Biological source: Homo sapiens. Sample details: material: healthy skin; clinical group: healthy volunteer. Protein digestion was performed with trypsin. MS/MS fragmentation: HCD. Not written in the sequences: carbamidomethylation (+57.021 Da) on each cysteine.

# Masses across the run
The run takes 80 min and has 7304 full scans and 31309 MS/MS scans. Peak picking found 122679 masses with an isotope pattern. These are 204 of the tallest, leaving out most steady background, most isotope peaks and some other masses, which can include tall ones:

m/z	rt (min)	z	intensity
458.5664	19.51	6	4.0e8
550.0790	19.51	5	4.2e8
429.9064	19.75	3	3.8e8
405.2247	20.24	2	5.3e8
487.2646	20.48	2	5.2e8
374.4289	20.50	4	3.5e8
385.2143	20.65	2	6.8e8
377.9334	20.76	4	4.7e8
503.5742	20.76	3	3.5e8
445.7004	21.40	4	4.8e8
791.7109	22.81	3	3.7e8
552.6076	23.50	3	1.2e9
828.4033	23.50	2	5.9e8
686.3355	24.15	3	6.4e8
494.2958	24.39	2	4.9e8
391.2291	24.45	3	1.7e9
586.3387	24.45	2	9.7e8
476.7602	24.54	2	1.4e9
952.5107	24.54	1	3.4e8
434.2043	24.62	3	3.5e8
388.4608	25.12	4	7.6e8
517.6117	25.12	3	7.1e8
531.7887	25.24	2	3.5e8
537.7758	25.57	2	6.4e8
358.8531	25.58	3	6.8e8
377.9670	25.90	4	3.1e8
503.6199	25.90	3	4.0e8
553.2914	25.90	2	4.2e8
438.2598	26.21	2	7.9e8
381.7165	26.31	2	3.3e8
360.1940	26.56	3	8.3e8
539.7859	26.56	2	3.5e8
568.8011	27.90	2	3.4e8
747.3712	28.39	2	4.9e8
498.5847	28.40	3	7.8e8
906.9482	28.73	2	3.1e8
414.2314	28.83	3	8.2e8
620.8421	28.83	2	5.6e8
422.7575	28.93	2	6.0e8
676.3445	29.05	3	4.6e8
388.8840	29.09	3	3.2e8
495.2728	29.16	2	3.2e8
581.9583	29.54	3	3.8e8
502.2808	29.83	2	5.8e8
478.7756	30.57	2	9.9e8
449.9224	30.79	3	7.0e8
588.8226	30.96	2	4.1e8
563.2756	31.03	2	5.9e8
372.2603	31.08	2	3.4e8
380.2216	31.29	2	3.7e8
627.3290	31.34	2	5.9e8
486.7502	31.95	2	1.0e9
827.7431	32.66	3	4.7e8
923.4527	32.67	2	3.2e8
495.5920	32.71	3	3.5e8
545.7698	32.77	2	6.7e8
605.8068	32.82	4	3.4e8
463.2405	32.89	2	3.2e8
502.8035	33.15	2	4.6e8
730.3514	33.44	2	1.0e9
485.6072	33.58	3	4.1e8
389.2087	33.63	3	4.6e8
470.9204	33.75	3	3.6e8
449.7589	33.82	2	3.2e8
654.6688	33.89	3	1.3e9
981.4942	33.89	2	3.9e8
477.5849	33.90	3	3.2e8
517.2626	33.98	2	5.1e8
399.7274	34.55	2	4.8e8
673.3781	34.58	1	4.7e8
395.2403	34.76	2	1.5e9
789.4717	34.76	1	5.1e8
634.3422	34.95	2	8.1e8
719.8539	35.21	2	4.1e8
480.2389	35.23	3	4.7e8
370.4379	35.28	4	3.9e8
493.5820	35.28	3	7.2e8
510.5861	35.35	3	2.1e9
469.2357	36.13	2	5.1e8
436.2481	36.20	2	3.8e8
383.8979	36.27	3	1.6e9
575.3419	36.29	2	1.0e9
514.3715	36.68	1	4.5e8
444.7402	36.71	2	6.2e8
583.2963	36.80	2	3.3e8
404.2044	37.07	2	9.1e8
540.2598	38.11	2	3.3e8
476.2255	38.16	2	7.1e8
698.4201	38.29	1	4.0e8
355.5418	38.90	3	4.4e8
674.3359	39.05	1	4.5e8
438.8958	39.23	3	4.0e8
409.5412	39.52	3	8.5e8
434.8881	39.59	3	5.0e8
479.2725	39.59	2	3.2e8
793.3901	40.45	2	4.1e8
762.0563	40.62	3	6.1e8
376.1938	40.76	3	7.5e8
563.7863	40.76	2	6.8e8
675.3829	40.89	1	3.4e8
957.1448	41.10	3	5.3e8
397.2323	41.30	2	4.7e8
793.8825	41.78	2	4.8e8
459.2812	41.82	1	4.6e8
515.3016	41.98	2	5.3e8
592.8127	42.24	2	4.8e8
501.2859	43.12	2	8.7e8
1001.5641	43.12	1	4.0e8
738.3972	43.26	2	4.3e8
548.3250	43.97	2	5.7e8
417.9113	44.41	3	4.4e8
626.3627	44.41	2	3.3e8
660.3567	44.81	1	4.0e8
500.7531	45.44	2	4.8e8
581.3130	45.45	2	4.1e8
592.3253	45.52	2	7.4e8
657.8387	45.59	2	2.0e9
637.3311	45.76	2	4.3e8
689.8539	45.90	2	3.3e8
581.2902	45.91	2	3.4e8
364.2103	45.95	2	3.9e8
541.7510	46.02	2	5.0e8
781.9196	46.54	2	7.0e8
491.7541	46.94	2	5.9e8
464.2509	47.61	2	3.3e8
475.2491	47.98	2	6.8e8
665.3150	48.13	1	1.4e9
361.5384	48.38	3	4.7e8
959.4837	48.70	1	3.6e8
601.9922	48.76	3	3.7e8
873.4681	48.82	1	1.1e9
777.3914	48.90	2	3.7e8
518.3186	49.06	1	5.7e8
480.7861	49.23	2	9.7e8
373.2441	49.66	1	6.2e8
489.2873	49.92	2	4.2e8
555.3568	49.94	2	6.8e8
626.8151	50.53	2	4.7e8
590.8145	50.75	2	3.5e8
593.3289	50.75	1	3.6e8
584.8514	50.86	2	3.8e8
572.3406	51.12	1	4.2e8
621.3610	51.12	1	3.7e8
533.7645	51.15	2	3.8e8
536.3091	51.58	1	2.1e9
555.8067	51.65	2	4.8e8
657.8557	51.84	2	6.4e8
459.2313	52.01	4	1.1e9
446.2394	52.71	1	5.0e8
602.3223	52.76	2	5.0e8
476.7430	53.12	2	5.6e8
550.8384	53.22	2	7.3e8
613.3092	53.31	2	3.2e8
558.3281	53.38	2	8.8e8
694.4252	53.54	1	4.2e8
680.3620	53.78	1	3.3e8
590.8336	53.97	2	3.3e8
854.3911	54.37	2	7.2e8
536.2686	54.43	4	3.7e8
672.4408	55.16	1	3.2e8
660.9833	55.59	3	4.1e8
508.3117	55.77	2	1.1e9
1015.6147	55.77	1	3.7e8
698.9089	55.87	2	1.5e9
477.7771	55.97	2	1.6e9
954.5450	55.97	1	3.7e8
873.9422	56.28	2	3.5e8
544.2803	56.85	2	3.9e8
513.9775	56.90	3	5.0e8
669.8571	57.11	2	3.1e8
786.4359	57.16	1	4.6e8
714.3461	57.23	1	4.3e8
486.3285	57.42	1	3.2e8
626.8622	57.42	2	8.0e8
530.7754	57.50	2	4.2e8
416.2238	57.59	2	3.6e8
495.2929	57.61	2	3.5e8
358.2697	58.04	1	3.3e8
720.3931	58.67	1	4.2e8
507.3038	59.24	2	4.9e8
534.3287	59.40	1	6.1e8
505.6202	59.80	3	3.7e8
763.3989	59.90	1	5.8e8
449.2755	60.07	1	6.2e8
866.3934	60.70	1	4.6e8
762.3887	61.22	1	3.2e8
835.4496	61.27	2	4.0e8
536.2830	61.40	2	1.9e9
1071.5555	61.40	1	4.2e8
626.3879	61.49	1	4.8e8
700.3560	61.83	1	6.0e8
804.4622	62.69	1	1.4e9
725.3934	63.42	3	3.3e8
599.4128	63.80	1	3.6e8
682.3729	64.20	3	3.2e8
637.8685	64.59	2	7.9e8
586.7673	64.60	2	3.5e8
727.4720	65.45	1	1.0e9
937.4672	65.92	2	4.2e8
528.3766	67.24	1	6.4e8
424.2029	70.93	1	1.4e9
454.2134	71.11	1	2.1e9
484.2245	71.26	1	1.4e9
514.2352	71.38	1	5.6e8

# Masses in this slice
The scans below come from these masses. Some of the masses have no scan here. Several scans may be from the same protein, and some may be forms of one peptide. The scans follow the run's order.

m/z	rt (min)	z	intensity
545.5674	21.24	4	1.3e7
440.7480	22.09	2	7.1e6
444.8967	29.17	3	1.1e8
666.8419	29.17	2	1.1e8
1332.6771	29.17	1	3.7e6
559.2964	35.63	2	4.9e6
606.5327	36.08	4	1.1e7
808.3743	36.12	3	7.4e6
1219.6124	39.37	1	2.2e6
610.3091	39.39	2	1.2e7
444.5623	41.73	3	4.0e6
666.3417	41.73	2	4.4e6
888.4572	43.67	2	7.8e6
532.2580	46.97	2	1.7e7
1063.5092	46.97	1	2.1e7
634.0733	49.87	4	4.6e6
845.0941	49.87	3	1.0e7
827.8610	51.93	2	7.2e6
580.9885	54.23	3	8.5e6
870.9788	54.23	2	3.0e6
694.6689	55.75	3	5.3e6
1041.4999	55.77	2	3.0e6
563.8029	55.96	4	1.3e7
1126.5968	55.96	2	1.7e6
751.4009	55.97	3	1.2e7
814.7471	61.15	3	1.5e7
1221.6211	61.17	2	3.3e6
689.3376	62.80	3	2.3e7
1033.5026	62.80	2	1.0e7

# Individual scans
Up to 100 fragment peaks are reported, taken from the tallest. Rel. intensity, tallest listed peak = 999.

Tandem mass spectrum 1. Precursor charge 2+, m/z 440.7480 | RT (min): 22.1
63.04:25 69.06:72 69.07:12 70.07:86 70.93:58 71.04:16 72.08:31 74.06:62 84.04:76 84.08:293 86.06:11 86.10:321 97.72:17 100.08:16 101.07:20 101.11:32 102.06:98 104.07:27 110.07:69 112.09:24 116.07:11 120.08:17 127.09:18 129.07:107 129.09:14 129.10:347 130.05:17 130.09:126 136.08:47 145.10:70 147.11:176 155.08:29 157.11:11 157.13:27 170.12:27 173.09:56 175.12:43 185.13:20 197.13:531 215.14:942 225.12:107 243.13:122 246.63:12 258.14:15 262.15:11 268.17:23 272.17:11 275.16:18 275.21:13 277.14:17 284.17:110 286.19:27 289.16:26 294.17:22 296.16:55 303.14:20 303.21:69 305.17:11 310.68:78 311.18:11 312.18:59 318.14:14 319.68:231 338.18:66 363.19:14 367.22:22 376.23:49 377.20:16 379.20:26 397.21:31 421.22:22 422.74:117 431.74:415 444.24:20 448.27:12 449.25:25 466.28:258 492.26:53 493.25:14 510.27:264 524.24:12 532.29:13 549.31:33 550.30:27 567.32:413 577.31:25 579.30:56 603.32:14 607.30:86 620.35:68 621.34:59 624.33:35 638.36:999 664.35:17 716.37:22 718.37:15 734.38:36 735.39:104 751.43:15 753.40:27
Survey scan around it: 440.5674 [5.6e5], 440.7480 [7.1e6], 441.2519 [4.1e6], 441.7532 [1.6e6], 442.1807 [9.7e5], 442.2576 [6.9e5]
Peaks accounted for:
mz,ion
147.11,y1 +K
303.21,y2 +R
466.28,y3 +Y
567.32,y4 +T
284.17,y4 2+
638.36,y5 +A
319.68,y5 2+
376.23,y6 2+ +I
243.13,b2 +EI
734.38,b6
129.10,y1-H2O
130.09,y1-NH3
286.19,y2-NH3
449.25,y3-NH3
549.31,y4-H2O
550.30,y4-NH3
275.16,y4-H2O 2+
620.35,y5-H2O
621.34,y5-NH3
310.68,y5-H2O 2+
367.22,y6-H2O 2+
225.12,b2-H2O
296.16,b3-H2O
397.21,b4-H2O
716.37,b6-H2O
102.06,a1
215.14,a2
431.74,parent-H2O 2+
145.10,internal-AT-CO
155.08,internal-AT-H2O
157.13,internal-IA-CO
173.09,internal-AT
185.13,internal-IA
421.22,internal-TYR
492.26,internal-ATYR
74.06,immonium T
84.04,immonium E-H2O
84.08,immonium K-NH3
86.10,immonium L/I
101.11,immonium K
112.09,immonium R-NH3
136.08,immonium Y
Putative IDs:
* EIATYRK: firm

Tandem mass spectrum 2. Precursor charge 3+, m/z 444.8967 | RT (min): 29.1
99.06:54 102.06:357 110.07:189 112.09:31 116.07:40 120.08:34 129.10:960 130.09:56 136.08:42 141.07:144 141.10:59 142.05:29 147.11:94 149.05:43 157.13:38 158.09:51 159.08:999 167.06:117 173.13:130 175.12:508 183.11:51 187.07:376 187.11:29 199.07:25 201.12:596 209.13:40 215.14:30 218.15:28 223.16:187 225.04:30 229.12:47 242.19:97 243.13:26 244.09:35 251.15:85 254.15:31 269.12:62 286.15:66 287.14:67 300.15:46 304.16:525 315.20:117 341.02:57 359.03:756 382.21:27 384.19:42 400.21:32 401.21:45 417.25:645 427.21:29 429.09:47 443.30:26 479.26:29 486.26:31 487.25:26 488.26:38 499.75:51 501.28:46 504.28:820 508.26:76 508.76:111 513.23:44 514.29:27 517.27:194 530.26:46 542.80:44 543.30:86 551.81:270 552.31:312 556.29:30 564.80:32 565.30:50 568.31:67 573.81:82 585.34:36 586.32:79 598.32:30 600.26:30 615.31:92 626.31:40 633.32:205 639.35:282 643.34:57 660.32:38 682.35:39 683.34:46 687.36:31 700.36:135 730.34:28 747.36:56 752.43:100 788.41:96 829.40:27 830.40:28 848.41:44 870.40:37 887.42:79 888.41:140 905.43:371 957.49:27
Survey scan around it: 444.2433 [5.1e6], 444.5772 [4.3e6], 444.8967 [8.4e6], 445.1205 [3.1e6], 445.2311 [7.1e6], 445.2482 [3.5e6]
Peaks accounted for:
mz,ion
175.12,y1 +R
304.16,y2 +E
417.25,y3 +L
209.13,y3 2+
504.28,y4 +S
633.32,y5 +E
747.36,y6 +N
848.41,y7 +T
905.43,y8 +G
517.27,y9 2+ +K
573.81,y10 2+ +L
187.07,b2 +DA
300.15,b3 +L
586.32,b6 +KGT
700.36,b7 +N
829.40,b8 +E
158.09,y1-NH3
286.15,y2-H2O
287.14,y2-NH3
487.25,y4-NH3
615.31,y5-H2O
730.34,y6-NH3
830.40,y7-H2O
887.42,y8-H2O
888.41,y8-NH3
508.26,y9-H2O 2+
508.76,y9-NH3 2+
564.80,y10-H2O 2+
568.31,b6-H2O
682.35,b7-H2O
683.34,b7-NH3
159.08,a2
173.13,internal-SL-CO
183.11,internal-SL-H2O
201.12,internal-SL
215.14,internal-LE-CO
242.19,internal-LK
243.13,internal-LE
244.09,internal-NE
401.21,internal-KGTN
102.06,immonium E
112.09,immonium R-NH3
Putative IDs:
* DALKGTNESLER: firm

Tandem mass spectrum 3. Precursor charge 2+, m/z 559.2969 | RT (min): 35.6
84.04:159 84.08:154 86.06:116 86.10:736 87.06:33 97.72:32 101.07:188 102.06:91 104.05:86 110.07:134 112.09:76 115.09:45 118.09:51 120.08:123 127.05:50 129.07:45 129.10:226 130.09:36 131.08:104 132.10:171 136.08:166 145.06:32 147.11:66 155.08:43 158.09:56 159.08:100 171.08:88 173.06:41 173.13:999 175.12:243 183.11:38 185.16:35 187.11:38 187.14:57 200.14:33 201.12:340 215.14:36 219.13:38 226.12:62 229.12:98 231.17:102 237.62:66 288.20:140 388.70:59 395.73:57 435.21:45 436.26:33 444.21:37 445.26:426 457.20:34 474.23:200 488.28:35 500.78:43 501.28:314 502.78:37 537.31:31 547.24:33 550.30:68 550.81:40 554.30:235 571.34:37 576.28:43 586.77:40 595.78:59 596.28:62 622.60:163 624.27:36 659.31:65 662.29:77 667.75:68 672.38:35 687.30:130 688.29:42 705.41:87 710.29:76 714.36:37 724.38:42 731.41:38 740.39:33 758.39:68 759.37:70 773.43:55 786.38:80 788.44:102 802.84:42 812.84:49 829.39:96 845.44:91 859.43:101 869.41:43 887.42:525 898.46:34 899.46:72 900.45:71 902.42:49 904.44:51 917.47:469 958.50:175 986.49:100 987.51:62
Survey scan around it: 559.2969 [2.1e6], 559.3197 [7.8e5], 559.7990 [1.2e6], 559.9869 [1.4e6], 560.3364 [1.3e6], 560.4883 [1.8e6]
Peaks accounted for:
mz,ion
132.10,y1 +I
231.17,y2 +V
917.47,y8
201.12,b2 +TV
759.37,b7
887.42,b8 +Q
444.21,b8 2+
986.49,b9 +V
899.46,y8-H2O
900.45,y8-NH3
183.11,b2-H2O
869.41,b8-H2O
435.21,b8-H2O 2+
173.13,a2
859.43,a8
958.50,a9
84.04,immonium E-H2O
86.10,immonium L/I
101.07,immonium Q
102.06,immonium E
112.09,immonium R-NH3
Putative IDs:
* TVETRDGQVI: firm

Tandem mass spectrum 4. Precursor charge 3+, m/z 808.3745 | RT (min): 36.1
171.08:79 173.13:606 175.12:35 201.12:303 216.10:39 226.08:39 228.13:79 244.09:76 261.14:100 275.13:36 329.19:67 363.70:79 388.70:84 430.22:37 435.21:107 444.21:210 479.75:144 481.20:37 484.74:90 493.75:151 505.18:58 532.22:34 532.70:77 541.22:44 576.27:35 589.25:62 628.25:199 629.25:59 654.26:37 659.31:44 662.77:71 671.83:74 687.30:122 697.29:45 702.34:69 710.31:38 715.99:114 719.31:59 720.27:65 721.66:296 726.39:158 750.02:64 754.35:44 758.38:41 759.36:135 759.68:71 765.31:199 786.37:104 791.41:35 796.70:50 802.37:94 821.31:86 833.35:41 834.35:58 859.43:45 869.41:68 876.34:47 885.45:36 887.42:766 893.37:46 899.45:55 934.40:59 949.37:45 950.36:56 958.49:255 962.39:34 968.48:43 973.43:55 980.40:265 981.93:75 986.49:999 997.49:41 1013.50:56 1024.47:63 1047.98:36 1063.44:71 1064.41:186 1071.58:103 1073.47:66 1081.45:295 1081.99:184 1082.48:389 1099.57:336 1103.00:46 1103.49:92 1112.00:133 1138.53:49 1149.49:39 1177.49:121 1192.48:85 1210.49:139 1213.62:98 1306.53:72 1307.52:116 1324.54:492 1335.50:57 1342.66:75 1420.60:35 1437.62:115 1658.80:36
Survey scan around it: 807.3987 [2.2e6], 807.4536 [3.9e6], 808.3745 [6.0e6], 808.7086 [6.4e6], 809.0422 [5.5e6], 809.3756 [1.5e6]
Compared with scan 3, the neutral mass is about 1305.52 Da heavier. Recurring here: that scan's b2, b7, b8, b8 2+ and b9. Moved by the same mass: scan 3's y1 to 1437.62 (y12 here).
Peaks accounted for:
mz,ion
261.14,y2 +LE
628.25,y5 +HDD
765.31,y6 +H
893.37,y7 +Q
980.40,y8 +S
1081.45,y9 +T
1210.49,y10 +E
1324.54,y11 +N
662.77,y11 2+
1437.62,y12 +I
719.31,y12 2+
1112.00,y19 2+
201.12,b2 +TV
702.34,b6
759.36,b7 +G
887.42,b8 +Q
444.21,b8 2+
986.49,b9 +V
493.75,b9 2+
1099.57,b10 +I
1213.62,b11 +N
1342.66,b12 +E
671.83,b12 2+
1658.80,b15 +TSQ
1024.47,b18 2+ +HHD
1081.99,b19 2+ +D
1138.53,b20 2+ +L
876.34,y7-NH3
962.39,y8-H2O
1063.44,y9-H2O
532.22,y9-H2O 2+
1192.48,y10-H2O
1306.53,y11-H2O
1307.52,y11-NH3
654.26,y11-NH3 2+
1420.60,y12-NH3
710.31,y12-H2O 2+
1103.00,y19-H2O 2+
1103.49,y19-NH3 2+
869.41,b8-H2O
435.21,b8-H2O 2+
968.48,b9-H2O
484.74,b9-H2O 2+
1073.47,b19-NH3 2+
173.13,a2
859.43,a8
958.49,a9
1071.58,a10
802.37,parent-H2O 3+
216.10,internal-SQ
226.08,internal-NE-H2O
228.13,internal-QV
244.09,internal-NE
275.13,internal-HH
481.20,internal-HDDL
505.18,internal-HHDD
Putative IDs:
* TVETRDGQVINETSQHHDDLE: firm

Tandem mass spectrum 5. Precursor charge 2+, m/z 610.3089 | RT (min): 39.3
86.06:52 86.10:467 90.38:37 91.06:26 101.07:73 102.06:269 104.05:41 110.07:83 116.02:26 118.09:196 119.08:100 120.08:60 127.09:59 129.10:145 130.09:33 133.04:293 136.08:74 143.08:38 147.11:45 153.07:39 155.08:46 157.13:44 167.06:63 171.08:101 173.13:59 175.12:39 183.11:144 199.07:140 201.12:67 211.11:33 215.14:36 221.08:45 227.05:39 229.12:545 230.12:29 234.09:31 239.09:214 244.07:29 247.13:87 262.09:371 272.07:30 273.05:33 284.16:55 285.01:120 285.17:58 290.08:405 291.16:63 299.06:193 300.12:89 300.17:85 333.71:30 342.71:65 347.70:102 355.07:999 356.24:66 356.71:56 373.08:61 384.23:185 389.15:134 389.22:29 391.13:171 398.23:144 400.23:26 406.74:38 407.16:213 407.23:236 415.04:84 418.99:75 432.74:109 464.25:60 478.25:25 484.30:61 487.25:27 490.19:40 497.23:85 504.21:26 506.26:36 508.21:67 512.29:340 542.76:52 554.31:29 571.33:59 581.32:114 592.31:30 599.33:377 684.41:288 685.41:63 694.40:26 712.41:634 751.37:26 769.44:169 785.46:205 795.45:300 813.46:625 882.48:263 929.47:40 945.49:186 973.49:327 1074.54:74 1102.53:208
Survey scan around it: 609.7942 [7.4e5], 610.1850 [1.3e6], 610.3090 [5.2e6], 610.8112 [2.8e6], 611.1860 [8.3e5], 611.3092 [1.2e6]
Peaks accounted for:
mz,ion
118.09,y1 +V
247.13,y2 +E
407.16,y3 +C
508.21,y4 +T
285.17,b2 +RQ
384.23,b3 +V
512.29,b4 +Q
599.33,b5 +S
300.17,b5 2+
712.41,b6 +L
356.71,b6 2+
813.46,b7 +T
407.23,b7 2+
973.49,b8 +C
487.25,b8 2+
1102.53,b9 +E
229.12,y2-H2O
389.15,y3-H2O
490.19,y4-H2O
581.32,b5-H2O
291.16,b5-H2O 2+
694.40,b6-H2O
347.70,b6-H2O 2+
795.45,b7-H2O
398.23,b7-H2O 2+
478.25,b8-H2O 2+
542.76,b9-H2O 2+
356.24,a3
484.30,a4
571.33,a5
684.41,a6
785.46,a7
945.49,a8
1074.54,a9
173.13,internal-SL-CO
183.11,internal-SL-H2O
201.12,internal-SL
215.14,internal-LT
234.09,internal-TC-CO
244.07,internal-TC-H2O
262.09,internal-TC
272.07,internal-CE-H2O
290.08,internal-CE
391.13,internal-TCE
504.21,internal-LTCE
86.10,immonium L/I
101.07,immonium Q
102.06,immonium E
133.04,immonium C(cam)
230.12,y2-H2O 13C
Putative IDs:
* RQVQSLTCEV: firm

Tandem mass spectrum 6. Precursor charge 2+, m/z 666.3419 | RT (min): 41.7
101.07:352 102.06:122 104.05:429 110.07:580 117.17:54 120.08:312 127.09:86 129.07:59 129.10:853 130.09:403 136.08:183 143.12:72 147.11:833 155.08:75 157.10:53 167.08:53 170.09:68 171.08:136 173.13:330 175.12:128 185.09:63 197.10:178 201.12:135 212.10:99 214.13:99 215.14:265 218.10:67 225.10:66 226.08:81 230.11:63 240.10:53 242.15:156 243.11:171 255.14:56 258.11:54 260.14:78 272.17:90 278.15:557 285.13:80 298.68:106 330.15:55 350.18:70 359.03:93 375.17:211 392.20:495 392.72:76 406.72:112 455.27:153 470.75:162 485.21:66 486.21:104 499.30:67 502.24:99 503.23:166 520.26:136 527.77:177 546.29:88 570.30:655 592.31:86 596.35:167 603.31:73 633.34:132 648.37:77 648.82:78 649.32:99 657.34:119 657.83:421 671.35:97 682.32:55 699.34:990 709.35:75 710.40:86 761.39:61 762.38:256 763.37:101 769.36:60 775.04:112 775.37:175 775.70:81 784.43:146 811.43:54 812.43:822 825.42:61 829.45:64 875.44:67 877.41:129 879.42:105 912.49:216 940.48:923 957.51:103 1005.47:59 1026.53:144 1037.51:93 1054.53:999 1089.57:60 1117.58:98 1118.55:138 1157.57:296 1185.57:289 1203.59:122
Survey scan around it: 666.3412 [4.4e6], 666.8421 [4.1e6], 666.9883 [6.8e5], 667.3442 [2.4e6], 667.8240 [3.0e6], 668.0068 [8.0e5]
Peaks accounted for:
mz,ion
147.11,y1 +K
278.15,y2 +M
392.20,y3 +N
520.26,y4 +Q
633.34,y5 +I
762.38,y6 +E
877.41,y7 +D
1005.47,y8 +Q
1118.55,y9 +L
214.13,b2 +GR
455.27,b4 +LQ
570.30,b5 +D
699.34,b6 +E
350.18,b6 2+
812.43,b7 +I
406.72,b7 2+
940.48,b8 +Q
470.75,b8 2+
1054.53,b9 +N
527.77,b9 2+
1185.57,b10 +M
129.10,y1-H2O
130.09,y1-NH3
260.14,y2-H2O
375.17,y3-NH3
502.24,y4-H2O
197.10,b2-NH3
1037.51,b9-NH3
671.35,a6
784.43,a7
912.49,a8
1026.53,a9
1157.57,a10
657.34,parent-H2O 2+
657.83,parent-NH3 2+
242.15,internal-LQ
243.11,internal-QN
101.07,immonium Q
102.06,immonium E
104.05,immonium M
Putative IDs:
* GRLQDEIQNMK: firm

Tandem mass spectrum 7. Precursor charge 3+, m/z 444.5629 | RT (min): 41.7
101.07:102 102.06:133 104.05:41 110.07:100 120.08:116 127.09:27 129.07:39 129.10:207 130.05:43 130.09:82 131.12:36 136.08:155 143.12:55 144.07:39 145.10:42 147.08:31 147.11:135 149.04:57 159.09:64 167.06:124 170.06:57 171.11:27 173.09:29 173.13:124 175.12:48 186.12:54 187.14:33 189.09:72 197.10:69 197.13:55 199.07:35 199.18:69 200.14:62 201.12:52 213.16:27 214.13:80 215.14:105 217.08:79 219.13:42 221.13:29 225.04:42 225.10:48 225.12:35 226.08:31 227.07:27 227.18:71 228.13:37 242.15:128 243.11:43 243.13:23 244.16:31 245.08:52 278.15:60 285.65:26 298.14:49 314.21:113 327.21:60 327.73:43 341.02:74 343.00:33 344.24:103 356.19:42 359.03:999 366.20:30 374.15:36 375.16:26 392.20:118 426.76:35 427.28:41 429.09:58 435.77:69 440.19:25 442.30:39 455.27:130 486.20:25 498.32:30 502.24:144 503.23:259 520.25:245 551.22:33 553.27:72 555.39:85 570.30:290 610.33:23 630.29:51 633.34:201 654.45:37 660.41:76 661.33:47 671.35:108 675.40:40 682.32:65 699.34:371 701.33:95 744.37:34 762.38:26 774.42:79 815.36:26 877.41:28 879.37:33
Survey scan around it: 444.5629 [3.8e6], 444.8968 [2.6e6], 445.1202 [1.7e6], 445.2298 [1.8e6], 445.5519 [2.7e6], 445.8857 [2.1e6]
The same neutral mass as scan 6, at another charge and at about the same time. Recurring here: scan 6's b6, y1, y2, y3, y4, y5, y6 and y7.
Peaks accounted for:
mz,ion
147.11,y1 +K
278.15,y2 +M
392.20,y3 +N
520.25,y4 +Q
633.34,y5 +I
762.38,y6 +E
877.41,y7 +D
214.13,b2 +GR
327.21,b3 +L
455.27,b4 +Q
570.30,b5 +D
285.65,b5 2+
699.34,b6 +E
129.10,y1-H2O
130.09,y1-NH3
502.24,y4-H2O
744.37,y6-H2O
197.10,b2-NH3
219.13,b4-H2O 2+
553.27,b5-NH3
682.32,b6-NH3
427.28,a4
671.35,a6
356.19,internal-IQN
374.15,internal-QNM
101.07,immonium Q
102.06,immonium E
104.05,immonium M
Putative IDs:
* GRLQDEIQNMK: firm

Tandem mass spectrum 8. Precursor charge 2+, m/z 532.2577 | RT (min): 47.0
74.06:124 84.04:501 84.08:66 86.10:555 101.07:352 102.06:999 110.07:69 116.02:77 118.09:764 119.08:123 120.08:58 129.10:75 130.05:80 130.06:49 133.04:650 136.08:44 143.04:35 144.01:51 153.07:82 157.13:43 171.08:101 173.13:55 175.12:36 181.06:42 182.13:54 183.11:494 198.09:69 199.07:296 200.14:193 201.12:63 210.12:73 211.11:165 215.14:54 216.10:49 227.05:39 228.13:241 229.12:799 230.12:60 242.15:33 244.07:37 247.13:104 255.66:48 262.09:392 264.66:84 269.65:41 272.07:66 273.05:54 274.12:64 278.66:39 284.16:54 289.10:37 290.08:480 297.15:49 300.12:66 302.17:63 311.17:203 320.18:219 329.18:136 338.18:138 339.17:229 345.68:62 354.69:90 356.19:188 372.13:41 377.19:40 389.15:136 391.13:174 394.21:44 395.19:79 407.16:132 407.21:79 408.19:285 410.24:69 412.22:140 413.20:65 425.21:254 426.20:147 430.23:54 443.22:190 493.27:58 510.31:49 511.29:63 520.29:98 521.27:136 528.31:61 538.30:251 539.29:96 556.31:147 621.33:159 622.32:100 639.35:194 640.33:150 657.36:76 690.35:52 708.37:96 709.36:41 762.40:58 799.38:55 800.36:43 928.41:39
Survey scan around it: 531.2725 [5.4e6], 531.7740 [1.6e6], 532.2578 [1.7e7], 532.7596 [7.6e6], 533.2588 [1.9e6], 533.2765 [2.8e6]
Compared with scan 5, the neutral mass is about 156.10 Da lighter. Recurring here: that scan's y1, y2 and y3. Moved by the same mass: scan 5's b3 to 228.13 (b2 here), b4 to 356.19 (b3 here), b5 to 443.22 (b4 here), b6 to 556.31 (b5 here), b7 to 657.36 (b6 here).
Peaks accounted for:
mz,ion
118.09,y1 +V
247.13,y2 +E
407.16,y3 +C
228.13,b2 +QV
356.19,b3 +Q
443.22,b4 +S
556.31,b5 +L
657.36,b6 +T
229.12,y2-H2O
389.15,y3-H2O
210.12,b2-H2O
211.11,b2-NH3
338.18,b3-H2O
339.17,b3-NH3
425.21,b4-H2O
426.20,b4-NH3
538.30,b5-H2O
639.35,b6-H2O
640.33,b6-NH3
799.38,b7-H2O
800.36,b7-NH3
928.41,b8-H2O
101.07,a1
200.14,a2
528.31,a5
284.16,internal-SLT-H2O
302.17,internal-SLT
311.17,internal-QSL-H2O
329.18,internal-QSL
391.13,internal-TCE
430.23,internal-QSLT
74.06,immonium T
84.04,immonium E-H2O
86.10,immonium L/I
102.06,immonium E
133.04,immonium C(cam)
Putative IDs:
* QVQSLTCEV: firm

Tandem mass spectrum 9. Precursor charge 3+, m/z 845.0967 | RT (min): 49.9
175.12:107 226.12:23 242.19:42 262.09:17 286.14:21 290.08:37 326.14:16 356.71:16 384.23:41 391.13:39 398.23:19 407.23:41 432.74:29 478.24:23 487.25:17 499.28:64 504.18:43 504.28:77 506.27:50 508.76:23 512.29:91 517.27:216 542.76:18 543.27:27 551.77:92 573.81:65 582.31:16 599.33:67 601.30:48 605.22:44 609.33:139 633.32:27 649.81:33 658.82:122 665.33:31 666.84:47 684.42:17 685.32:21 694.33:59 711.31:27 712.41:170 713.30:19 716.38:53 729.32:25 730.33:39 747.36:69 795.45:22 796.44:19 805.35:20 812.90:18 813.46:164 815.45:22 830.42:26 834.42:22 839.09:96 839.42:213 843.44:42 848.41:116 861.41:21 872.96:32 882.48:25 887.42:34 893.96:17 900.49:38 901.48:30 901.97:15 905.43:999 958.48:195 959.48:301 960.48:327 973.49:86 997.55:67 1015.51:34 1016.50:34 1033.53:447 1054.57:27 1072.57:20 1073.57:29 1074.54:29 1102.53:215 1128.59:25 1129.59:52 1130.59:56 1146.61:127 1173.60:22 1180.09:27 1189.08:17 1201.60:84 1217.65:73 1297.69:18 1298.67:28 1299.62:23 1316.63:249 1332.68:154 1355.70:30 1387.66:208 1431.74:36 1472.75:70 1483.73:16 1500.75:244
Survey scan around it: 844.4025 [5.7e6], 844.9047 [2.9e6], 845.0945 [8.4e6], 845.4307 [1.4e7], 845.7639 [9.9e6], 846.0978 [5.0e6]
Compared with scan 2, the neutral mass is about 1200.60 Da heavier. The peaks in common include scan 2's y1, y4, y5, y6, y7, y8, y9 2+ and y10 2+. Shifted by that mass: that scan's b2 to 1387.66 (b12 here), b3 to 1500.75 (b13 here).
Peaks accounted for:
mz,ion
175.12,y1 +R
504.28,y4 +SLE
633.32,y5 +E
747.36,y6 +N
848.41,y7 +T
905.43,y8 +G
1033.53,y9 +K
517.27,y9 2+
1146.61,y10 +L
573.81,y10 2+
1217.65,y11 +A
609.33,y11 2+
1332.68,y12 +D
666.84,y12 2+
1431.74,y13 +V
716.38,y13 2+
1189.08,y21 2+
384.23,b3 +RQV
512.29,b4 +Q
712.41,b6 +SL
356.71,b6 2+
813.46,b7 +T
407.23,b7 2+
973.49,b8 +C
487.25,b8 2+
1102.53,b9 +E
551.77,b9 2+
1201.60,b10 +V
601.30,b10 2+
1316.63,b11 +D
658.82,b11 2+
1387.66,b12 +A
694.33,b12 2+
1500.75,b13 +L
843.44,b15 2+ +KG
893.96,b16 2+ +T
1015.51,b18 2+ +NE
1180.09,b21 2+ +SLE
730.33,y6-NH3
887.42,y8-H2O
1016.50,y9-NH3
508.76,y9-NH3 2+
1129.59,y10-NH3
795.45,b7-H2O
796.44,b7-NH3
398.23,b7-H2O 2+
478.24,b8-H2O 2+
542.76,b9-H2O 2+
649.81,b11-H2O 2+
1483.73,b13-NH3
834.42,b15-H2O 2+
1074.54,a9
1173.60,a10
1472.75,a13
839.09,parent-H2O 3+
839.42,parent-NH3 3+
242.19,internal-LK
262.09,internal-TC
286.14,internal-VDA
290.08,internal-CE
391.13,internal-TCE
504.18,internal-CEVD
1130.59,y10-NH3 13C
Putative IDs:
* RQVQSLTCEVDALKGTNESLER: firm

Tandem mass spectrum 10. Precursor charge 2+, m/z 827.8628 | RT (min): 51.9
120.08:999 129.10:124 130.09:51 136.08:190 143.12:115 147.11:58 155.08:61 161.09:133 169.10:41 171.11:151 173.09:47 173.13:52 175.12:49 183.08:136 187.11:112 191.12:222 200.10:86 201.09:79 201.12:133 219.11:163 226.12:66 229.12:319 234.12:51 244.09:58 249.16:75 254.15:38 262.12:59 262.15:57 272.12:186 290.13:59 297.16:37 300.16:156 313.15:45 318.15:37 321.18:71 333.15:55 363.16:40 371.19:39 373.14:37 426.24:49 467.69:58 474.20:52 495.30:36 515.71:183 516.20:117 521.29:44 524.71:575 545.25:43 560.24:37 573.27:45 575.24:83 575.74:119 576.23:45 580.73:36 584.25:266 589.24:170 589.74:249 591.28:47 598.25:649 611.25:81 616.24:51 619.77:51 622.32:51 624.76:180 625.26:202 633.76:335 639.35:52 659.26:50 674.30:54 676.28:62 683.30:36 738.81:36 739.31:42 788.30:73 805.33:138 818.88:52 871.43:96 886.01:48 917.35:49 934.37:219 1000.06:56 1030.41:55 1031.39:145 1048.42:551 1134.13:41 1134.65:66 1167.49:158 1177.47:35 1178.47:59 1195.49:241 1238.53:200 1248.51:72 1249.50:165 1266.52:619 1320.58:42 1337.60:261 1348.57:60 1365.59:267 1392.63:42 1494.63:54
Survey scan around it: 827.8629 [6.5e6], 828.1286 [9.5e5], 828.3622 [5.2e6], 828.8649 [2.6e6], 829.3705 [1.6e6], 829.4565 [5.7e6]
Peaks accounted for:
mz,ion
161.09,y2 +AA
290.13,y3 +E
545.25,b4
676.28,b5 +M
805.33,b6 +E
934.37,b7 +E
467.69,b7 2+
1048.42,b8 +N
524.71,b8 2+
1195.49,b9 +F
598.25,b9 2+
1266.52,b10 +A
633.76,b10 2+
1365.59,b11 +V
683.30,b11 2+
1494.63,b12 +E
272.12,y3-H2O
371.19,y4-H2O
659.26,b5-NH3
788.30,b6-NH3
917.35,b7-NH3
1030.41,b8-H2O
1031.39,b8-NH3
515.71,b8-H2O 2+
516.20,b8-NH3 2+
1177.47,b9-H2O
1178.47,b9-NH3
589.24,b9-H2O 2+
589.74,b9-NH3 2+
1248.51,b10-H2O
1249.50,b10-NH3
624.76,b10-H2O 2+
625.26,b10-NH3 2+
1348.57,b11-NH3
674.30,b11-H2O 2+
738.81,b12-H2O 2+
739.31,b12-NH3 2+
1167.49,a9
1238.53,a10
1337.60,a11
143.12,internal-AV-CO
171.11,internal-AV
173.09,internal-EA-CO
183.08,internal-EA-H2O
191.12,internal-FA-CO
201.09,internal-EA
201.12,internal-VE-CO
219.11,internal-FA
229.12,internal-VE
234.12,internal-NF-CO
244.09,internal-EN
262.12,internal-NF
300.16,internal-AVE
333.15,internal-NFA
120.08,immonium F
Putative IDs:
* QMREMEENFAVEAA: firm

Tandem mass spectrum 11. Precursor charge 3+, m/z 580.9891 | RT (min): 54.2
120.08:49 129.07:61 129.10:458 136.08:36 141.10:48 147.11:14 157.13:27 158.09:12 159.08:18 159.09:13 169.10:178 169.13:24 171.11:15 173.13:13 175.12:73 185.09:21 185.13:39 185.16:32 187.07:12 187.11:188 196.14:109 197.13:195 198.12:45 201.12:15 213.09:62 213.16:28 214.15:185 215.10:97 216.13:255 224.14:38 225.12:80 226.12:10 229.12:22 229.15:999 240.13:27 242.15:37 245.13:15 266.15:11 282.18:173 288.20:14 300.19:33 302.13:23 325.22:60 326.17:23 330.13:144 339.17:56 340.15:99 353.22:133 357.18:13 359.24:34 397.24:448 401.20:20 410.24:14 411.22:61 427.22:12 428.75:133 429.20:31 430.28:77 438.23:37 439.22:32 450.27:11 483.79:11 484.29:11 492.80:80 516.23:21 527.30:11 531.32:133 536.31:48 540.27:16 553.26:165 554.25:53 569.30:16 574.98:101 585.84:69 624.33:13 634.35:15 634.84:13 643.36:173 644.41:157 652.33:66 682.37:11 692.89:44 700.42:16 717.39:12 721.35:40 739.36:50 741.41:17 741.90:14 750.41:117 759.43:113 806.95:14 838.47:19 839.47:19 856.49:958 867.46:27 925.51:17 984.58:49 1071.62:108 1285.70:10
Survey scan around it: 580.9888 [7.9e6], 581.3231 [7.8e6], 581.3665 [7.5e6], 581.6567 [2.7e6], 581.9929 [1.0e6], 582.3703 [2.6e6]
Peaks accounted for:
mz,ion
175.12,y1 +R
288.20,y2 +L
359.24,y3 +A
430.28,y4 +A
531.32,y5 +T
644.41,y6 +L
759.43,y7 +D
856.49,y8 +P
428.75,y8 2+
984.58,y9 +K
492.80,y9 2+
1071.62,y10 +S
536.31,y10 2+
585.84,y11 2+ +V
1285.70,y12 +D
643.36,y12 2+
692.89,y13 2+ +V
750.41,y14 2+ +D
806.95,y15 2+ +I
242.15,b2 +QI
357.18,b3 +D
158.09,y1-NH3
838.47,y8-H2O
839.47,y8-NH3
483.79,y9-H2O 2+
484.29,y9-NH3 2+
634.35,y12-H2O 2+
634.84,y12-NH3 2+
741.41,y14-H2O 2+
741.90,y14-NH3 2+
224.14,b2-H2O
225.12,b2-NH3
339.17,b3-H2O
340.15,b3-NH3
438.23,b4-H2O
439.22,b4-NH3
553.26,b5-H2O
652.33,b6-H2O
739.36,b7-H2O
867.46,b8-H2O
540.27,b10-H2O 2+
214.15,a2
574.98,parent-H2O 3+
157.13,internal-AL-CO
169.10,internal-VS-H2O
185.09,internal-PD-CO
185.13,internal-AL
187.11,internal-VS
198.12,internal-SK-H2O
201.12,internal-ID-CO
213.09,internal-PD
215.10,internal-DV
216.13,internal-SK
229.12,internal-ID
302.13,internal-DVS
326.17,internal-PDL
330.13,internal-DVD
401.20,internal-VDVS
427.22,internal-PDLT
429.20,internal-DVDV
Putative IDs:
* QIDVDVSKPDLTAALR: firm

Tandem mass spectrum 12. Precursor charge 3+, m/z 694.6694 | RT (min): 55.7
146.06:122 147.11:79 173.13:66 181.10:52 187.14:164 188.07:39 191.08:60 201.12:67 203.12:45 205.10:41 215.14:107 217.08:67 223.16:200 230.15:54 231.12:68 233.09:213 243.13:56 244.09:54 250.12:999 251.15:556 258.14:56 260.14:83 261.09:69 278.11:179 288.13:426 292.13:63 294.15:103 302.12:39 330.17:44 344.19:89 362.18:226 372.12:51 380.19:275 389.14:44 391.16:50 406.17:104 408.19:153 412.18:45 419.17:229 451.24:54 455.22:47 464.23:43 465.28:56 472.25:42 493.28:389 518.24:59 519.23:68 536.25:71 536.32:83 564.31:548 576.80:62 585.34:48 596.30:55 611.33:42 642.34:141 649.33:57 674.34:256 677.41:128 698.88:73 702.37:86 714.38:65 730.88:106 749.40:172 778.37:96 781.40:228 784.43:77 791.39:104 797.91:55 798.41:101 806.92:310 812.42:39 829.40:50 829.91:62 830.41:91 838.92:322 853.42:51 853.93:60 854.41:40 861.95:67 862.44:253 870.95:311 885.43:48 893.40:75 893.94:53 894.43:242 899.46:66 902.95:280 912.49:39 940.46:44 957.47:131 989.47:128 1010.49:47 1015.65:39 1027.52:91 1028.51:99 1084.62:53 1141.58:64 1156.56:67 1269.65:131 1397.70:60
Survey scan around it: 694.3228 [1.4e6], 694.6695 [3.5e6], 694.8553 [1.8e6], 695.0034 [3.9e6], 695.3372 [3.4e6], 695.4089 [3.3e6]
Peaks accounted for:
mz,ion
147.11,y1 +K
294.15,y2 +M[+15.9949]
408.19,y3 +N
536.25,y4 +Q
649.33,y5 +I
778.37,y6 +E
893.40,y7 +D
674.34,y11 2+
730.88,y12 2+ +I
781.40,y13 2+ +T
838.92,y14 2+ +D
902.95,y15 2+ +Q
278.11,b2 +NY
406.17,b3 +Q
230.15,y2-CH4SO
344.19,y3-CH4SO
391.16,y3-NH3
472.25,y4-CH4SO
518.24,y4-H2O
519.23,y4-NH3
714.38,y6-CH4SO
642.34,y11-CH4SO 2+
698.88,y12-CH4SO 2+
749.40,y13-CH4SO 2+
806.92,y14-CH4SO 2+
829.91,y14-H2O 2+
830.41,y14-NH3 2+
870.95,y15-CH4SO 2+
893.94,y15-H2O 2+
894.43,y15-NH3 2+
261.09,b2-NH3
829.40,b14-NH3 2+
250.12,a2
330.17,internal-DTI
Putative IDs:
* NYQDTIGRLQDEIQNM[+15.9949]K: firm

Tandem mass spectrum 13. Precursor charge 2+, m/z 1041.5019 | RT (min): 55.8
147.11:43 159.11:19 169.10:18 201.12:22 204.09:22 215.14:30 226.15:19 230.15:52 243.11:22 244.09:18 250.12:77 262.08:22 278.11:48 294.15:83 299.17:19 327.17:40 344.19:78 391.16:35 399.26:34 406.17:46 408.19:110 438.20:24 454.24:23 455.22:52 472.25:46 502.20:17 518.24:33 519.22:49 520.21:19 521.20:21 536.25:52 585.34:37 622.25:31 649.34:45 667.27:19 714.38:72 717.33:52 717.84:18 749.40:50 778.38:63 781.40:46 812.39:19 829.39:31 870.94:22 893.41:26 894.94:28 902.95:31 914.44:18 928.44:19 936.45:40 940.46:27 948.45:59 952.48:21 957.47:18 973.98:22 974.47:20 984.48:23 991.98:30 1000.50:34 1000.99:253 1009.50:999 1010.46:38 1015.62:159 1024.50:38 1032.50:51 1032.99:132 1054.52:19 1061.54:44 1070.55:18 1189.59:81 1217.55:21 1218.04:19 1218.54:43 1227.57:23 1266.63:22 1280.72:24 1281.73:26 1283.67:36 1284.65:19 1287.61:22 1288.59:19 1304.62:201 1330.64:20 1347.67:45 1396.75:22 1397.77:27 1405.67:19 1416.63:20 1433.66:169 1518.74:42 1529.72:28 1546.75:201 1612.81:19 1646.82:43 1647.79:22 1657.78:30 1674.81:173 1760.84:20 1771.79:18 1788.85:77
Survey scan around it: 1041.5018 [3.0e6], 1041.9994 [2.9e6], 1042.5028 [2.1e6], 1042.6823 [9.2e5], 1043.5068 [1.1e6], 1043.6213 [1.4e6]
Same neutral mass as scan 12, in a different charge state and at about the same time. The peaks in common include that scan's y2, y3, y4, y5, y6, y7, y13 2+ and y15 2+.
Peaks accounted for:
mz,ion
147.11,y1 +K
294.15,y2 +M[+15.9949]
408.19,y3 +N
536.25,y4 +Q
649.34,y5 +I
778.38,y6 +E
893.41,y7 +D
1347.67,y11
781.40,y13 2+ +TI
902.95,y15 2+ +QD
984.48,y16 2+ +Y
278.11,b2 +NY
406.17,b3 +Q
521.20,b4 +D
622.25,b5 +T
948.45,b8 +IGR
1061.54,b9 +L
1189.59,b10 +Q
1304.62,b11 +D
1433.66,b12 +E
717.33,b12 2+
1546.75,b13 +I
1674.81,b14 +Q
1788.85,b15 +N
230.15,y2-CH4SO
344.19,y3-CH4SO
391.16,y3-NH3
472.25,y4-CH4SO
518.24,y4-H2O
519.22,y4-NH3
585.34,y5-CH4SO
714.38,y6-CH4SO
957.47,y8-CH4SO
1070.55,y9-CH4SO
1283.67,y11-CH4SO
1330.64,y11-NH3
1396.75,y12-CH4SO
749.40,y13-CH4SO 2+
870.94,y15-CH4SO 2+
952.48,y16-CH4SO 2+
1287.61,b11-NH3
1416.63,b12-NH3
1529.72,b13-NH3
1657.78,b14-NH3
829.39,b14-NH3 2+
250.12,a2
1405.67,a12
1646.82,a14
1009.50,parent-CH4SO 2+
1032.50,parent-H2O 2+
1032.99,parent-NH3 2+
215.14,internal-TI
243.11,internal-QN
244.09,internal-QD
262.08,internal-NM[+15.9949]
Putative IDs:
* NYQDTIGRLQDEIQNM[+15.9949]K: firm

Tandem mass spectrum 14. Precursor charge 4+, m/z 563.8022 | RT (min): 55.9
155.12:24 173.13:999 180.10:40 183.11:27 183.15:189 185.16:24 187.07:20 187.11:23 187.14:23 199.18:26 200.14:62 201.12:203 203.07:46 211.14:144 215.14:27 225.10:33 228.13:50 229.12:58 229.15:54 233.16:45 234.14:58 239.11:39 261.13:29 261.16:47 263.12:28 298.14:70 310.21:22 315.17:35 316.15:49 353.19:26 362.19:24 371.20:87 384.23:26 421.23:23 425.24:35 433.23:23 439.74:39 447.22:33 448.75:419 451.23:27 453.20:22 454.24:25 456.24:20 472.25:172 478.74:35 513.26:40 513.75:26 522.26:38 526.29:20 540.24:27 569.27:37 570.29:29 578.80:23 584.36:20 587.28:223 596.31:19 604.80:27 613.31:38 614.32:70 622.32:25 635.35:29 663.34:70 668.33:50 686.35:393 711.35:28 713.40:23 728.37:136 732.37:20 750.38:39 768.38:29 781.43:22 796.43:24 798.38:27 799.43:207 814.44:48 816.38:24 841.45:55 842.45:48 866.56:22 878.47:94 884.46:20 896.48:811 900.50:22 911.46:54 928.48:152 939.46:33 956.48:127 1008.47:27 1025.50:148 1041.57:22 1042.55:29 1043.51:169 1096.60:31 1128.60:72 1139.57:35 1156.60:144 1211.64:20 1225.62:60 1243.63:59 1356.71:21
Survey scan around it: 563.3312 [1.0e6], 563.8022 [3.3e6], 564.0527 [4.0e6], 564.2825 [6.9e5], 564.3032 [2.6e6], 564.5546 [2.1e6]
Peaks accounted for:
mz,ion
234.14,y2 +SK
371.20,y3 +H
472.25,y4 +T
587.28,y5 +D
686.35,y6 +V
799.43,y7 +L
896.48,y8 +P
448.75,y8 2+
1096.60,y10 +SL
1211.64,y11 +D
201.12,b2 +SL
315.17,b3 +N
584.36,b5 +LR
713.40,b6 +E
814.44,b7 +T
928.48,b8 +N
1041.57,b9 +L
1156.60,b10 +D
578.80,b10 2+
1243.63,b11 +S
622.32,b11 2+
1356.71,b12 +L
353.19,y3-H2O
454.24,y4-H2O
569.27,y5-H2O
668.33,y6-H2O
878.47,y8-H2O
439.74,y8-H2O 2+
183.11,b2-H2O
298.14,b3-NH3
796.43,b7-H2O
911.46,b8-NH3
456.24,b8-NH3 2+
1139.57,b10-NH3
570.29,b10-NH3 2+
1225.62,b11-H2O
613.31,b11-H2O 2+
173.13,a2
1128.60,a10
183.15,internal-LP-CO
200.14,internal-LN-CO
203.07,internal-DS
211.14,internal-LP
225.10,internal-HS
228.13,internal-LN
229.12,internal-LD
239.11,internal-TH
310.21,internal-PLV
316.15,internal-LDS
384.23,internal-NLR
526.29,internal-PLVDT
663.34,internal-PLVDTH
Putative IDs:
* SLNLRETNLDSLPLVDTHSK: firm

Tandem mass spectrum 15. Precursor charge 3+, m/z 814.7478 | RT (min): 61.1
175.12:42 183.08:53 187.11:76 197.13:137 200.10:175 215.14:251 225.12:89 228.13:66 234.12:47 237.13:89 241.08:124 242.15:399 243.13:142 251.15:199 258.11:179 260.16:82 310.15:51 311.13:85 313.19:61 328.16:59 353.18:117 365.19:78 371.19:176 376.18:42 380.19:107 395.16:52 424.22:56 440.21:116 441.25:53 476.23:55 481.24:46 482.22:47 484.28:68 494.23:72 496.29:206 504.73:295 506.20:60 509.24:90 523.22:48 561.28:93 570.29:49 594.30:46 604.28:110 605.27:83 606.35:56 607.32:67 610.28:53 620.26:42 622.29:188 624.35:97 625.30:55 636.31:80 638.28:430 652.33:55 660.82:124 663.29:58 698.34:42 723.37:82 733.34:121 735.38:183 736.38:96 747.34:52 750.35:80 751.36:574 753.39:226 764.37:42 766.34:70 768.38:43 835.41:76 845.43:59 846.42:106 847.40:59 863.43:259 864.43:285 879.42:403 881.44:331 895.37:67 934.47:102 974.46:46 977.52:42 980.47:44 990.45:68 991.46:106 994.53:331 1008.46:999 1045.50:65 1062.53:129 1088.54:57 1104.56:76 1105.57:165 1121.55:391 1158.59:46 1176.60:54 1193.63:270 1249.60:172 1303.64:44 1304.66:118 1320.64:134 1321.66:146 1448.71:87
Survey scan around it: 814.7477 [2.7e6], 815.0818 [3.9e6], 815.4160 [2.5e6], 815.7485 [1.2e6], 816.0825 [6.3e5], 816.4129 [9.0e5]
Peaks accounted for:
mz,ion
260.16,y2 +QI
496.29,y4 +HV
624.35,y5 +Q
753.39,y6 +E
881.44,y7 +Q
994.53,y8 +I
1193.63,y10 +AQ
251.15,b2 +LH
380.19,b3 +E
509.24,b4 +E
638.28,b5 +E
751.36,b6 +I
376.18,b6 2+
879.42,b7 +Q
440.21,b7 2+
1008.46,b8 +E
504.73,b8 2+
1121.55,b9 +L
561.28,b9 2+
1249.60,b10 +Q
625.30,b10 2+
1320.64,b11 +A
660.82,b11 2+
1448.71,b12 +Q
845.43,b14 2+ +IQ
242.15,y2-H2O
243.13,y2-NH3
607.32,y5-NH3
735.38,y6-H2O
863.43,y7-H2O
864.43,y7-NH3
1105.57,y9-NH3
1176.60,y10-NH3
1304.66,y11-NH3
620.26,b5-H2O
990.45,b8-H2O
481.24,a4
610.28,a5
723.37,a6
980.47,a8
200.10,internal-QA
228.13,internal-VQ
237.13,internal-HV
258.11,internal-QE
313.19,internal-LQA
328.16,internal-QAQ
353.18,internal-EIQ-H2O
365.19,internal-QHV
371.19,internal-EIQ
395.16,internal-EQH
441.25,internal-LQAQ
484.28,internal-IQEL
494.23,internal-EQHV
Putative IDs:
* LHEEEIQELQAQIQEQHVQI: firm

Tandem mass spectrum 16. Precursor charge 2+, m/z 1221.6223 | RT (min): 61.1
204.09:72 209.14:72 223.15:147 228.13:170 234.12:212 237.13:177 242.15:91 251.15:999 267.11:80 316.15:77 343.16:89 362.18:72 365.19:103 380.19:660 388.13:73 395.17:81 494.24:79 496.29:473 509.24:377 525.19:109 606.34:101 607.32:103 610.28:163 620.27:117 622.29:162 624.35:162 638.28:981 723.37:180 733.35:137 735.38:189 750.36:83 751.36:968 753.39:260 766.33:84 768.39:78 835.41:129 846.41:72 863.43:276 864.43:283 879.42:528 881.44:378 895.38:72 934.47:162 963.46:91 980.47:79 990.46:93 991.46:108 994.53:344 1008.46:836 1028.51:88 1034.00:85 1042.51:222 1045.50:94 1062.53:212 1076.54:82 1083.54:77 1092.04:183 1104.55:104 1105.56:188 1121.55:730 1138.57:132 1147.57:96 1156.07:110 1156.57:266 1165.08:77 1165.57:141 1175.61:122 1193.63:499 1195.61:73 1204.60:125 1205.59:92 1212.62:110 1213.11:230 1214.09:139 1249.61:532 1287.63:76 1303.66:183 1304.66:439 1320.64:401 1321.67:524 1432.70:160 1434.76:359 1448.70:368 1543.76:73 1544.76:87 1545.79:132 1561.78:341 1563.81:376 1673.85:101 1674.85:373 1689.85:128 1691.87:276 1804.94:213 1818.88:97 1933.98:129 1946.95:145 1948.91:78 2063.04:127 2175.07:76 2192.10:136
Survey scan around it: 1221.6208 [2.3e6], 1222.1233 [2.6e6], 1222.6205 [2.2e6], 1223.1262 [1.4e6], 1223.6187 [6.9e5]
Same neutral mass as scan 15, in a different charge state and at about the same time. Shared peaks include scan 15's b11, b12, y4, y5, y6, y7, y8 and y10.
Peaks accounted for:
mz,ion
496.29,y4
624.35,y5 +Q
753.39,y6 +E
881.44,y7 +Q
994.53,y8 +I
1193.63,y10 +AQ
1321.67,y11 +Q
1434.76,y12 +L
1563.81,y13 +E
1691.87,y14 +Q
1804.94,y15 +I
1933.98,y16 +E
2063.04,y17 +E
2192.10,y18 +E
1165.08,y19 2+ +H
251.15,b2 +LH
380.19,b3 +E
509.24,b4 +E
638.28,b5 +E
751.36,b6 +I
879.42,b7 +Q
1008.46,b8 +E
1121.55,b9 +L
1249.61,b10 +Q
1320.64,b11 +A
1448.70,b12 +Q
1561.78,b13 +I
1689.85,b14 +Q
1818.88,b15 +E
1946.95,b16 +Q
1042.51,b17 2+ +H
1092.04,b18 2+ +V
1156.07,b19 2+ +Q
242.15,y2-H2O
607.32,y5-NH3
735.38,y6-H2O
863.43,y7-H2O
864.43,y7-NH3
1105.56,y9-NH3
1175.61,y10-H2O
1303.66,y11-H2O
1304.66,y11-NH3
1545.79,y13-H2O
1673.85,y14-H2O
1674.85,y14-NH3
2175.07,y18-NH3
1156.57,y19-NH3 2+
362.18,b3-H2O
620.27,b5-H2O
733.35,b6-H2O
990.46,b8-H2O
1543.76,b13-H2O
1544.76,b13-NH3
1034.00,b17-NH3 2+
1083.54,b18-NH3 2+
1147.57,b19-NH3 2+
223.15,a2
610.28,a5
723.37,a6
980.47,a8
1212.62,parent-H2O 2+
1213.11,parent-NH3 2+
209.14,internal-HV-CO
228.13,internal-VQ
237.13,internal-HV
267.11,internal-HE
365.19,internal-QHV
388.13,internal-EEE
395.17,internal-EQH
494.24,internal-EQHV
525.19,internal-HEEE
991.46,b8-H2O 13C
1165.57,y19 2+ 13C
Putative IDs:
* LHEEEIQELQAQIQEQHVQI: firm

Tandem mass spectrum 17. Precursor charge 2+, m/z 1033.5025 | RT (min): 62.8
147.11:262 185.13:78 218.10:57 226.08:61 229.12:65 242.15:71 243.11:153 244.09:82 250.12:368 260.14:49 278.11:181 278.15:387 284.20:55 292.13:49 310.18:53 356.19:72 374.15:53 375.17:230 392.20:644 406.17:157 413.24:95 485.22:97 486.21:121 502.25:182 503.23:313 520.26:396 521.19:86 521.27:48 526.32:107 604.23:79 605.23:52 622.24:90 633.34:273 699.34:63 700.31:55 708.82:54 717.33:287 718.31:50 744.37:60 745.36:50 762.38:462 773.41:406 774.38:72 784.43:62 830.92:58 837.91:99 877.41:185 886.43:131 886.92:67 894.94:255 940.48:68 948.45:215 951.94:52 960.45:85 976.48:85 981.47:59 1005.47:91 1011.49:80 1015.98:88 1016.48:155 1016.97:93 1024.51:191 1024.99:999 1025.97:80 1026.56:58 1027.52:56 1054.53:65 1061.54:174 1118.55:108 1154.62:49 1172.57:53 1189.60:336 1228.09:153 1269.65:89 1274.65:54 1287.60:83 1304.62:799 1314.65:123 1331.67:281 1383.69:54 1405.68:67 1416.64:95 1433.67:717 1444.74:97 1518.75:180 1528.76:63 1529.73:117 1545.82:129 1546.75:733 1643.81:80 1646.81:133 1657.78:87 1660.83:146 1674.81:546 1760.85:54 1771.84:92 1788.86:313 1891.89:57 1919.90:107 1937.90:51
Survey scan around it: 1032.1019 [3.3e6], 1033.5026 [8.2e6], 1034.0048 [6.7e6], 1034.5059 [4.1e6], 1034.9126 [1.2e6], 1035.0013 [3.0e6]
Compared with scan 12, this peptide measures about 16.00 Da lighter. The peaks in common include that scan's b2, b3 and y1. Shifted by that mass: scan 12's y2 to 278.15, y3 to 392.20, y4 to 520.26, y5 to 633.34, y6 to 762.38.
Peaks accounted for:
mz,ion
147.11,y1 +K
278.15,y2 +M
392.20,y3 +N
520.26,y4 +Q
633.34,y5 +I
762.38,y6 +E
877.41,y7 +D
1005.47,y8 +Q
1118.55,y9 +L
1274.65,y10 +R
1331.67,y11 +G
1545.82,y13 +TI
773.41,y13 2+
1660.83,y14 +D
830.92,y14 2+
976.48,y16 2+ +YQ
278.11,b2 +NY
406.17,b3 +Q
622.24,b5 +DT
948.45,b8 +IGR
1061.54,b9 +L
1189.60,b10 +Q
1304.62,b11 +D
1433.67,b12 +E
717.33,b12 2+
1546.75,b13 +I
1674.81,b14 +Q
837.91,b14 2+
1788.86,b15 +N
1919.90,b16 +M
960.45,b16 2+
260.14,y2-H2O
375.17,y3-NH3
502.25,y4-H2O
744.37,y6-H2O
745.36,y6-NH3
1314.65,y11-NH3
1643.81,y14-NH3
604.23,b5-H2O
605.23,b5-NH3
1172.57,b10-NH3
1287.60,b11-NH3
1416.64,b12-NH3
708.82,b12-NH3 2+
1529.73,b13-NH3
1657.78,b14-NH3
1771.84,b15-NH3
951.94,b16-NH3 2+
250.12,a2
1518.75,a13
1646.81,a14
1760.85,a15
1891.89,a16
1024.99,parent-NH3 2+
242.15,internal-LQ
243.11,internal-QN
244.09,internal-QD
292.13,internal-YQ
356.19,internal-IQN
Putative IDs:
* NYQDTIGRLQDEIQNMK: firm

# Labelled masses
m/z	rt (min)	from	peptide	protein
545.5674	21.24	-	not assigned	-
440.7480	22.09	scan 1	EIATYRK	VIM (or a close relative)
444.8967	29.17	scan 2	DALKGTNESLER	VIM
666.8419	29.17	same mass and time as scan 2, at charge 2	DALKGTNESLER	VIM
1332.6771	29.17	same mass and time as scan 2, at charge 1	DALKGTNESLER	VIM
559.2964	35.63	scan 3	TVETRDGQVI	VIM
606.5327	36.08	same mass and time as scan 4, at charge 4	TVETRDGQVINETSQHHDDLE	VIM
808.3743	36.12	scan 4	TVETRDGQVINETSQHHDDLE	VIM
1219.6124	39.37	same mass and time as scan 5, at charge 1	RQVQSLTCEV	VIM
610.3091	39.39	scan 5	RQVQSLTCEV	VIM
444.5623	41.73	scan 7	GRLQDEIQNMK	VIM
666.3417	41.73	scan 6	GRLQDEIQNMK	VIM
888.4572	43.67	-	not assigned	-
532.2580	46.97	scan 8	QVQSLTCEV	VIM
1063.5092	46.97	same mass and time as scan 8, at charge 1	QVQSLTCEV	VIM
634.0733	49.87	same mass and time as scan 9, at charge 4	RQVQSLTCEVDALKGTNESLER	VIM
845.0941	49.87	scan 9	RQVQSLTCEVDALKGTNESLER	VIM
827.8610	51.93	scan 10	QMREMEENFAVEAA	VIM
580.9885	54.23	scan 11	QIDVDVSKPDLTAALR	VIM
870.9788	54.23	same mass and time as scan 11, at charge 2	QIDVDVSKPDLTAALR	VIM
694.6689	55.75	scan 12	NYQDTIGRLQDEIQNM[+15.9949]K	VIM
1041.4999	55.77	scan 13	NYQDTIGRLQDEIQNM[+15.9949]K	VIM
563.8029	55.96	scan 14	SLNLRETNLDSLPLVDTHSK	VIM
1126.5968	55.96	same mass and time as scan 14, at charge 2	SLNLRETNLDSLPLVDTHSK	VIM
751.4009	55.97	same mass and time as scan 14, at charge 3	SLNLRETNLDSLPLVDTHSK	VIM
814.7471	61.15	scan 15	LHEEEIQELQAQIQEQHVQI	VIM
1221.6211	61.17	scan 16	LHEEEIQELQAQIQEQHVQI	VIM
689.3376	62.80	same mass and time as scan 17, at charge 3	NYQDTIGRLQDEIQNMK	VIM
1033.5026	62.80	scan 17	NYQDTIGRLQDEIQNMK	VIM

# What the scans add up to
- Scans 1, 2, 3, 4, 5, 6, 7, 8, 9, 10, 11, 12, 13, 14, 15, 16 and 17: 13 peptides of Vimentin (VIM, P08670). These scans cover residues 237-270, 321-373, 396-402, 420-439 and 446-466 of its 466 residues. 1 of the peptides could also come from a close relative.